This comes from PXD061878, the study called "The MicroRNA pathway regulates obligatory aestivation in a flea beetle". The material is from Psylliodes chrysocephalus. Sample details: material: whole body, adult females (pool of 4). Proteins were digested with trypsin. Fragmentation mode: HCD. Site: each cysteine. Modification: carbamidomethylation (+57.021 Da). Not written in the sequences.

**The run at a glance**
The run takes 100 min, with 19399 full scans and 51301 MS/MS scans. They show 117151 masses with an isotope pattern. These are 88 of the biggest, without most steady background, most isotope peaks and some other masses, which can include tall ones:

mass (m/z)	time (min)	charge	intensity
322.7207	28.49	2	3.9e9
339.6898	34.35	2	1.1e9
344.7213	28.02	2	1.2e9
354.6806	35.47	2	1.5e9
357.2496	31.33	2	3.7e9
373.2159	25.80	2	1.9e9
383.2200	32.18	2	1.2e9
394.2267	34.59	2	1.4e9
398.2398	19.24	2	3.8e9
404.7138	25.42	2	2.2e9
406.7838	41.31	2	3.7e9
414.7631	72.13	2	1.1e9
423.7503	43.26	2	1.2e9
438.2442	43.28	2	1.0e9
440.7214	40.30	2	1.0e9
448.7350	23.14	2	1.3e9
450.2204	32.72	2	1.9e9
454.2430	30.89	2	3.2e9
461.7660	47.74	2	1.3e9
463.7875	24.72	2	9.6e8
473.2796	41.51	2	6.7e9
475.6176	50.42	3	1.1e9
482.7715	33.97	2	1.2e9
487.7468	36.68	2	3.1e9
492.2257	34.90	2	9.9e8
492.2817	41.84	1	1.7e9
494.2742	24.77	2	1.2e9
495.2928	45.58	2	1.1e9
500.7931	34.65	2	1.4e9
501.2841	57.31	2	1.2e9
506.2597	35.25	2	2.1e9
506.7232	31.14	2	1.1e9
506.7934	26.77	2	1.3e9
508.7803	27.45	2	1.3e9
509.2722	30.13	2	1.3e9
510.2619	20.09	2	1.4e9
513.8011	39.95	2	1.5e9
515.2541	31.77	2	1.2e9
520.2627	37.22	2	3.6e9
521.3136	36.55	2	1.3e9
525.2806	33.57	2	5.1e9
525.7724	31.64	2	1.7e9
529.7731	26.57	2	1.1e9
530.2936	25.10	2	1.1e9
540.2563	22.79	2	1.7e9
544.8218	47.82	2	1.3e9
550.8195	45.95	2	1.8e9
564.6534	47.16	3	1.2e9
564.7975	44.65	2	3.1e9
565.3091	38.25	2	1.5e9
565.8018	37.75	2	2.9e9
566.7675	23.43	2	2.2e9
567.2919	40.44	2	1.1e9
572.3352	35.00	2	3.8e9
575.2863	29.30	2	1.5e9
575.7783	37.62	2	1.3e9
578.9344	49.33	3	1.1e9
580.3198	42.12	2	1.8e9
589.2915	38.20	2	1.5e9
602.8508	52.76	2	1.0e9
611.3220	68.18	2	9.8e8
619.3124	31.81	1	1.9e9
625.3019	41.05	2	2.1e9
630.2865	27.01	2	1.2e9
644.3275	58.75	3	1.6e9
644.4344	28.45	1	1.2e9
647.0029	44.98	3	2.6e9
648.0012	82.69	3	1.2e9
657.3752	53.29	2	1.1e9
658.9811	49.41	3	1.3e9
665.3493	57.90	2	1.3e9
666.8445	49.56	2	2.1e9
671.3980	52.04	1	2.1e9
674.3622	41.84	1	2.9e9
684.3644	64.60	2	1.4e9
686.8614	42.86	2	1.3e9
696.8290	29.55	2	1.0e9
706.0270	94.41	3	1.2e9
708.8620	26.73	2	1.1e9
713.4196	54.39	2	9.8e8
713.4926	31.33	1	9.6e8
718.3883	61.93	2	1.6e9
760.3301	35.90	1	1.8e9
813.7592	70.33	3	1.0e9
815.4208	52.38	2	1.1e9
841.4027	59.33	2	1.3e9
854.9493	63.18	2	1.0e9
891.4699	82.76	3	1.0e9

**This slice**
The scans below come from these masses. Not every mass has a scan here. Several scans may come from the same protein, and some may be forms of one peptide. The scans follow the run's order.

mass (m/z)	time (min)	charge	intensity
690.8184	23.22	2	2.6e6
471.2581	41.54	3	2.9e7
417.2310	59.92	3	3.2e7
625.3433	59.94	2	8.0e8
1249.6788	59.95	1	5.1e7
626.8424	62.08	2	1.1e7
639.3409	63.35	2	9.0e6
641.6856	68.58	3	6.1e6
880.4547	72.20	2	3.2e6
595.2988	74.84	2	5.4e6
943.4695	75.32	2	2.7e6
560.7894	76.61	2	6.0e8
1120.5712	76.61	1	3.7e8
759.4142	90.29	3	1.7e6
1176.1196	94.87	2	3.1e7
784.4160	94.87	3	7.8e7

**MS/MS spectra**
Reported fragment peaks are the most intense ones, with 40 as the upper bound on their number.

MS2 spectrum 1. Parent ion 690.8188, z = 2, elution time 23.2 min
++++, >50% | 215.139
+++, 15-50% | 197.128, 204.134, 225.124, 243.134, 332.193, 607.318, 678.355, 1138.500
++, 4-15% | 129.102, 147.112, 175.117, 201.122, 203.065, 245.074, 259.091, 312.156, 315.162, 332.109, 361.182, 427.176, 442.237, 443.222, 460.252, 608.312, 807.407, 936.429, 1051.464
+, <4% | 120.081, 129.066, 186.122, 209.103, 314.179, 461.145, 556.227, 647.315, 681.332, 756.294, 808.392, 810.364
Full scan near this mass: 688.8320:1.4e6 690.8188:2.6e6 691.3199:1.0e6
Peptide: EISDEEAFQQGK, confident, 99%
From: UNC93-like protein (PSYICH_LOCUS305, A0A9P0G6X7)
Peak labels: {"120.081": "imm F", "129.102": "y1-H2O", "147.112": "y1", "186.122": "y2-H2O", "201.122": "int(IS)", "203.065": "int(SD)", "204.134": "y2", "215.139": "a2", "225.124": "b2-H2O", "243.134": "b2", "245.074": "int(DE)", "259.091": "int(EE)", "312.156": "b3-H2O", "314.179": "y3-H2O", "315.162": "y3-NH3", "332.109": "int(SDE)", "332.193": "y3", "442.237": "y4-H2O", "443.222": "y4-NH3", "460.252": "y4", "556.227": "b5-H2O", "607.318": "y5", "678.355": "y6", "1051.464": "y9", "1138.500": "y10"}

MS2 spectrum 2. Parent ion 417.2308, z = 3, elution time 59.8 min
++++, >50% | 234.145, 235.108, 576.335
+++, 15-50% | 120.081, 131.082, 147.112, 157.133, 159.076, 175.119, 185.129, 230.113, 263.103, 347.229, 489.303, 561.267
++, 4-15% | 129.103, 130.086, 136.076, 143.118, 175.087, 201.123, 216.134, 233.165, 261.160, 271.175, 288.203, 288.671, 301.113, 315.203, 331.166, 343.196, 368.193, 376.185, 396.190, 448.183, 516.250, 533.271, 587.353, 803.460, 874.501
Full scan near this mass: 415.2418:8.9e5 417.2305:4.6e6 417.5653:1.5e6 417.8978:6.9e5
Peptide: DFLAGGISAAISK, confident, 99%
From: ADP/ATP translocase (PSYICH_LOCUS1589, A0A9P0G7R3)
Peak labels: {"120.081": "imm F", "129.103": "y1-H2O", "130.086": "y1-NH3", "131.082": "int(SA-CO)", "147.112": "y1", "157.133": "int(LA-CO)", "159.076": "int(SA)", "185.129": "int(LA)", "201.123": "y4-NH3++", "216.134": "y2-H2O", "230.113": "int(SAA)", "233.165": "int(FL-CO)", "234.145": "y2", "235.108": "a2", "261.160": "int(FL)", "263.103": "b2", "288.671": "y6++", "343.196": "int(ISAA)", "347.229": "y3", "376.185": "b3", "489.303": "y5", "533.271": "a6", "561.267": "b6", "576.335": "y6", "803.460": "y9", "874.501": "y10"}

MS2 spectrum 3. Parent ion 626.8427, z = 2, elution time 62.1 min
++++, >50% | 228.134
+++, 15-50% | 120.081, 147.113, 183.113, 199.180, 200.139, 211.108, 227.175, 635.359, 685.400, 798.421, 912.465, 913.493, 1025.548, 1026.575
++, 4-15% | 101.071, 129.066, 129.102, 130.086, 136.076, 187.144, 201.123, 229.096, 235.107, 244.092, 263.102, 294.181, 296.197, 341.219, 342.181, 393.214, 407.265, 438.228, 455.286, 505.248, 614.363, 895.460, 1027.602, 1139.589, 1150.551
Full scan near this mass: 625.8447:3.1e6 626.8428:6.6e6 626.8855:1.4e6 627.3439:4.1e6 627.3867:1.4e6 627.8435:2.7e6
Peptide: LNINYPMLFK, confident, 99%
From: Ubiquitin fusion degradation protein 1 homolog (PSYICH_LOCUS8255, A0A9P0GBU5)
Peak labels: {"120.081": "imm F", "129.102": "y1-H2O", "130.086": "y1-NH3", "136.076": "imm Y", "147.113": "y1", "200.139": "a2", "211.108": "b2-NH3", "228.134": "b2", "294.181": "y2", "341.219": "b3", "407.265": "y3", "505.248": "int(YPML)", "635.359": "y5", "798.421": "y6", "912.465": "y7", "1025.548": "y8", "1139.589": "y9"}

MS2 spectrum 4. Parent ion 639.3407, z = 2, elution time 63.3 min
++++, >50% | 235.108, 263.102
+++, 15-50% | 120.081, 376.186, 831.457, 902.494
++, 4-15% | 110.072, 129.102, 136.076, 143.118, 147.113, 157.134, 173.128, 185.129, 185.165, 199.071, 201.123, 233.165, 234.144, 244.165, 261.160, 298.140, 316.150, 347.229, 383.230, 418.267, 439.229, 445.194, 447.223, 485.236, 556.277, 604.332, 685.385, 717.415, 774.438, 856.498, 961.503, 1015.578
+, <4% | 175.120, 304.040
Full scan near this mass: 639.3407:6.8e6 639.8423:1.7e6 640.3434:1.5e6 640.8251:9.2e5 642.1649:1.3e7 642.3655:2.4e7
Against scan 2, the neutral mass is about 28.00 Da heavier. Shared peaks include scan 2's b2, b3, y1, y2 and y3. Moved by the same mass: scan 2's y6 to 604.332, y9 to 831.457, y10 to 902.494.
Peptide: DFLAGGIS[Formyl]AAISK, fairly confident, 90%
From: ADP/ATP translocase (PSYICH_LOCUS1589, A0A9P0G7R3)
Peak labels: {"120.081": "imm F", "129.102": "y1-H2O", "147.113": "y1", "157.134": "int(LA-CO)", "173.128": "int(IS-CO)", "185.129": "int(LA)", "201.123": "int(IS)", "233.165": "int(FL-CO)", "234.144": "y2", "235.108": "a2", "261.160": "int(FL)", "263.102": "b2", "347.229": "y3", "376.186": "b3", "418.267": "y4", "447.223": "b4", "604.332": "y6", "717.415": "y7", "774.438": "y8", "831.457": "y9", "902.494": "y10", "1015.578": "y11"}

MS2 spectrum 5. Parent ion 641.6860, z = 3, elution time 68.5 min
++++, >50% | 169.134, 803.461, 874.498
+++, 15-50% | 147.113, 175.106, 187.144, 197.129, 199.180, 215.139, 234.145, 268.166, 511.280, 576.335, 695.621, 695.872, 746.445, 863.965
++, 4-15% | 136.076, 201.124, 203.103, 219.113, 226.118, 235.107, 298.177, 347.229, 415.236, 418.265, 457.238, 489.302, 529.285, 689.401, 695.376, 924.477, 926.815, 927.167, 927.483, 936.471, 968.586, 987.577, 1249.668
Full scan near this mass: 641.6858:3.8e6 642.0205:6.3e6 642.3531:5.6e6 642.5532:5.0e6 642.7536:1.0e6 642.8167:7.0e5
Compared with scan 2, the neutral mass is about 673.37 Da heavier. Shared peaks include scan 2's y1, y2, y3, y5, y6, y9 and y10. Shifted by that mass: that scan's b2 to 936.471 (b8 here).
Peptide: PVAFMKDFLAGGISAAISK, confident, 99%
From: ADP/ATP translocase (PSYICH_LOCUS1589, A0A9P0G7R3)
Peak labels: {"147.113": "y1", "169.134": "a2", "197.129": "b2", "201.124": "y4-NH3++", "219.113": "int(AF)", "234.145": "y2", "268.166": "b3", "347.229": "y3", "415.236": "b4", "418.265": "y4", "489.302": "y5", "576.335": "y6", "689.401": "y14++", "746.445": "y8", "803.461": "y9", "863.965": "y17++", "874.498": "y10", "936.471": "b8", "987.577": "y11", "1249.668": "y13"}

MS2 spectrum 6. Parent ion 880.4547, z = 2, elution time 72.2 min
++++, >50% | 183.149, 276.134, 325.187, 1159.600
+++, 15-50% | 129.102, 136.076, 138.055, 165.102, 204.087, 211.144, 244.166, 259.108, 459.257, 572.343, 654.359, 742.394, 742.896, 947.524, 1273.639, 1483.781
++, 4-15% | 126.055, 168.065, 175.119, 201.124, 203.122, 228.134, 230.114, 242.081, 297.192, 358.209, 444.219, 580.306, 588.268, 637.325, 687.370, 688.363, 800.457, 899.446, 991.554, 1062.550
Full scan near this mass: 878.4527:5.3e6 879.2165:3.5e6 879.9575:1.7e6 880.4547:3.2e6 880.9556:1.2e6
Peptide: FQPLNPDFLDITNPK picked at isotope +1, confident, 99%
From: Ubiquitin fusion degradation protein 1 homolog (PSYICH_LOCUS8255, A0A9P0GBU5)
Peak labels: {"129.102": "y1-H2O", "183.149": "int(PL-CO)", "211.144": "int(PL)", "228.134": "int(LN)", "244.166": "y2", "259.108": "b2-NH3", "276.134": "b2", "325.187": "int(PLN)", "358.209": "y3", "459.257": "y4", "572.343": "y5", "580.306": "y10++", "588.268": "int(PDFLD)", "637.325": "y11++", "687.370": "y6", "742.394": "y13++", "742.896": "y13++ isotope", "800.457": "y7", "947.524": "y8", "1062.550": "y9", "1159.600": "y10", "1273.639": "y11", "1483.781": "y13"}

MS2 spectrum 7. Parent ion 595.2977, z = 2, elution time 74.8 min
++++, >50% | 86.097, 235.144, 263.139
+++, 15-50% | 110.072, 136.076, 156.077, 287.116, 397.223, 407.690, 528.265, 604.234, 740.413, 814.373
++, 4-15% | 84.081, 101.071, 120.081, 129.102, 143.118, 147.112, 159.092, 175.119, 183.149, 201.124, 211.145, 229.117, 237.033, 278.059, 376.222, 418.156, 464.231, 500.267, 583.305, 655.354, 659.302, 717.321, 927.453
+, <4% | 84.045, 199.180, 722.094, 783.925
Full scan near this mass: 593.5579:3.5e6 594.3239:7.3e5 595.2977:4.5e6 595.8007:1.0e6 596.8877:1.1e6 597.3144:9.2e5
Peptide: VYLPLWMMH, confident, 99%
From: Ubiquitin fusion degradation protein 1 homolog (PSYICH_LOCUS8255, A0A9P0GBU5)
Peak labels: {"86.097": "imm L/I", "110.072": "imm H", "136.076": "imm Y", "156.077": "y1", "159.092": "imm W", "183.149": "int(LP-CO)", "211.145": "int(LP)", "235.144": "a2", "263.139": "b2", "287.116": "y2", "376.222": "b3", "397.223": "int(PLW)", "407.690": "y6++", "418.156": "y3", "464.231": "y7++", "528.265": "int(PLWM)", "604.234": "y4", "659.302": "int(PLWMM)", "717.321": "y5", "814.373": "y6", "927.453": "y7"}

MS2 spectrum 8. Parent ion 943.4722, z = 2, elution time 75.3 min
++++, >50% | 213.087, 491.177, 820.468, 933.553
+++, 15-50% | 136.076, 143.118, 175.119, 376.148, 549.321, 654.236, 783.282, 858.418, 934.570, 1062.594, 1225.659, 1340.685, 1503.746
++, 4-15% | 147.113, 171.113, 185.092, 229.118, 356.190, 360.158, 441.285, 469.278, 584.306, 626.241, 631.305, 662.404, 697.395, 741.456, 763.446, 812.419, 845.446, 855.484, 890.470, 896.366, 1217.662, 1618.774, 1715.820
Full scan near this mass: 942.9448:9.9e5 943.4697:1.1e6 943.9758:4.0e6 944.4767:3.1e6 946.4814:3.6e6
Peptide: GIPDYDYEIGTLNFIR, confident, 99%
From: Ubiquitin fusion degradation protein 1 homolog (PSYICH_LOCUS8255, A0A9P0GBU5)
Peak labels: {"136.076": "imm Y", "143.118": "a2", "171.113": "b2", "175.119": "y1", "185.092": "int(PD-CO)", "213.087": "int(PD)", "376.148": "int(PDY)", "491.177": "int(PDYD)", "654.236": "int(PDYDY)", "662.404": "y5", "763.446": "y6", "783.282": "int(PDYDYE)", "820.468": "y7", "858.418": "y14++", "933.553": "y8", "1062.594": "y9", "1225.659": "y10", "1340.685": "y11", "1503.746": "y12", "1618.774": "y13", "1715.820": "y14"}

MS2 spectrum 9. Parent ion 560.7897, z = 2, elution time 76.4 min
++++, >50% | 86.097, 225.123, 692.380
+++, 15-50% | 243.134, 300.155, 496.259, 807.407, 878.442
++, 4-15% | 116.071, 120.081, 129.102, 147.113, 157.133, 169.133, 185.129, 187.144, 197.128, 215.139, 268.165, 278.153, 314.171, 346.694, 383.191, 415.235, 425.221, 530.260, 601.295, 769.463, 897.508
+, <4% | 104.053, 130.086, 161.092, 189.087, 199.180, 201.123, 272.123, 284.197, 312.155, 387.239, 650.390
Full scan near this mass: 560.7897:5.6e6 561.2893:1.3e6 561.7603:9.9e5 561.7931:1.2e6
Peptide: [Acetyl]-SLADPVAFMK, confident, 99%
From: ADP/ATP translocase (PSYICH_LOCUS1589, A0A9P0G7R3)
Peak labels: {"86.097": "imm L/I", "104.053": "imm M", "120.081": "imm F", "129.102": "y1-H2O", "130.086": "y1-NH3", "147.113": "y1", "157.133": "int(LA-CO)", "169.133": "int(PV-CO)", "185.129": "int(LA)", "197.128": "int(PV)", "215.139": "a2", "225.123": "b2-H2O", "243.134": "b2", "268.165": "int(PVA)", "278.153": "y2", "300.155": "int(LAD)", "312.155": "int(DPV)", "314.171": "b3", "346.694": "y6++", "383.191": "int(ADPV)", "415.235": "int(PVAF)", "425.221": "y3", "496.259": "y4", "692.380": "y6", "807.407": "y7", "878.442": "y8"}

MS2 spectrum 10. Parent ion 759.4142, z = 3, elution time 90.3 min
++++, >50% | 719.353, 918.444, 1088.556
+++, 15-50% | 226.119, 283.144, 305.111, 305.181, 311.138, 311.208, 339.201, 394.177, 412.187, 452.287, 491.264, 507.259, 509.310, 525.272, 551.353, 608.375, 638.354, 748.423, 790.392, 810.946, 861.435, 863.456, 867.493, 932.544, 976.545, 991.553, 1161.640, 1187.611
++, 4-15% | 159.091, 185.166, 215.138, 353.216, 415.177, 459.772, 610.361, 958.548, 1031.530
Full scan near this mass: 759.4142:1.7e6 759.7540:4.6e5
Peptide: FYTLIPAGILVGIGAAPMWASK, fairly confident, 90%
From: UNC93-like protein (PSYICH_LOCUS305, A0A9P0G6X7)
Peak labels: {"159.091": "imm W", "215.138": "int(TL)", "226.119": "int(PAG)", "283.144": "a2", "305.181": "y3", "311.138": "b2", "339.201": "int(IPAG)", "394.177": "b3-H2O", "412.187": "b3", "415.177": "int(PMW)", "452.287": "int(PAGIL)", "491.264": "y4", "507.259": "b4-H2O", "525.272": "b4", "551.353": "int(PAGILV)", "610.361": "a5", "638.354": "b5", "719.353": "y6", "790.392": "y7", "810.946": "y17-H2O++", "861.435": "y8", "863.456": "b8", "867.493": "y18-H2O++", "918.444": "y9", "958.548": "b9-H2O", "976.545": "b9", "1031.530": "y10", "1088.556": "y11", "1187.611": "y12"}

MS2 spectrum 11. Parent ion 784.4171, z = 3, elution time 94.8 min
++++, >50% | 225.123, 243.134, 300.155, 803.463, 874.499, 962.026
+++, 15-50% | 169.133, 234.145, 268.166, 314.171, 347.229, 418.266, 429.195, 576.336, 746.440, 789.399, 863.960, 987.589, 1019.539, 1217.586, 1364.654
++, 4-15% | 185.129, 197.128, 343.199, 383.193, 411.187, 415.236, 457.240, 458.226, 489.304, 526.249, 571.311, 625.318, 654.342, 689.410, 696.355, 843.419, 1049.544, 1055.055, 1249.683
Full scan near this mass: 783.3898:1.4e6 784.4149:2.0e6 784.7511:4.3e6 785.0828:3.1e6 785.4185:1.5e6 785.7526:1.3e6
Compared with scan 9, this peptide measures about 1230.66 Da heavier. The peaks in common include scan 9's b2 and b3. Moved by the same mass, divided by the ion's charge: that scan's y6++ to 962.026 (y19++ here).
Peptide: [Acetyl]-SLADPVAFMKDFLAGGISAAISK, confident, 99%
From: ADP/ATP translocase (PSYICH_LOCUS1589, A0A9P0G7R3)
Peak labels: {"169.133": "int(PV-CO)", "185.129": "int(LA)", "197.128": "int(PV)", "225.123": "b2-H2O", "234.145": "y2", "243.134": "b2", "268.166": "int(PVA)", "300.155": "int(LAD)", "314.171": "b3", "343.199": "int(ISAA)", "347.229": "y3", "383.193": "int(ADPV)", "411.187": "b4-H2O", "415.236": "int(PVAF)", "418.266": "y4", "429.195": "b4", "489.304": "y5", "526.249": "b5", "576.336": "y6", "625.318": "b6", "696.355": "b7", "746.440": "y8", "803.463": "y9", "843.419": "b8", "863.960": "y17++", "874.499": "y10", "962.026": "y19++", "987.589": "y11", "1019.539": "y20++", "1055.055": "y21++", "1217.586": "b11", "1249.683": "y13", "1364.654": "b12"}

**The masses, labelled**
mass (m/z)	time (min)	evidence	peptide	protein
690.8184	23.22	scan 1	EISDEEAFQQGK	UNC93-like protein (A0A9P0G6X7)
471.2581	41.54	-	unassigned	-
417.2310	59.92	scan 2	DFLAGGISAAISK	ADP/ATP translocase (A0A9P0G7R3)
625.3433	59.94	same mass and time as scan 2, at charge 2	DFLAGGISAAISK	ADP/ATP translocase (A0A9P0G7R3)
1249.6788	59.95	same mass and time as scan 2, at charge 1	DFLAGGISAAISK	ADP/ATP translocase (A0A9P0G7R3)
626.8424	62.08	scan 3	LNINYPMLFK	Ubiquitin fusion degradation protein 1 homolog (A0A9P0GBU5)
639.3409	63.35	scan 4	DFLAGGIS[Formyl]AAISK	ADP/ATP translocase (A0A9P0G7R3)
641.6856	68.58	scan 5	PVAFMKDFLAGGISAAISK	ADP/ATP translocase (A0A9P0G7R3)
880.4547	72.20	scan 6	FQPLNPDFLDITNPK picked at isotope +1	Ubiquitin fusion degradation protein 1 homolog (A0A9P0GBU5)
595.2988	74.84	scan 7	VYLPLWMMH	Ubiquitin fusion degradation protein 1 homolog (A0A9P0GBU5)
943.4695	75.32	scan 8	GIPDYDYEIGTLNFIR	Ubiquitin fusion degradation protein 1 homolog (A0A9P0GBU5)
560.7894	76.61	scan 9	[Acetyl]-SLADPVAFMK	ADP/ATP translocase (A0A9P0G7R3)
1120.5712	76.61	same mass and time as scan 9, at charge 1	[Acetyl]-SLADPVAFMK	ADP/ATP translocase (A0A9P0G7R3)
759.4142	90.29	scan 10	FYTLIPAGILVGIGAAPMWASK	UNC93-like protein (A0A9P0G6X7)
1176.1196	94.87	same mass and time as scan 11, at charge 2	[Acetyl]-SLADPVAFMKDFLAGGISAAISK	ADP/ATP translocase (A0A9P0G7R3)
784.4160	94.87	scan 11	[Acetyl]-SLADPVAFMKDFLAGGISAAISK	ADP/ATP translocase (A0A9P0G7R3)

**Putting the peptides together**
- Scans 1 and 10: 2 peptides of UNC93-like protein (PSYICH_LOCUS305, A0A9P0G6X7). These scans cover residues 58-69 and 166-187 of its 561 residues.
- Scans 2, 4, 5, 9 and 11: 4 peptides of ADP/ATP translocase (PSYICH_LOCUS1589, A0A9P0G7R3). These scans cover residues 2-24 of its 300 residues.
- Scans 3, 6, 7 and 8: 4 peptides of Ubiquitin fusion degradation protein 1 homolog (PSYICH_LOCUS8255, A0A9P0GBU5). These scans cover residues 55-64, 88-96, 121-135 and 253-268 of its 298 residues.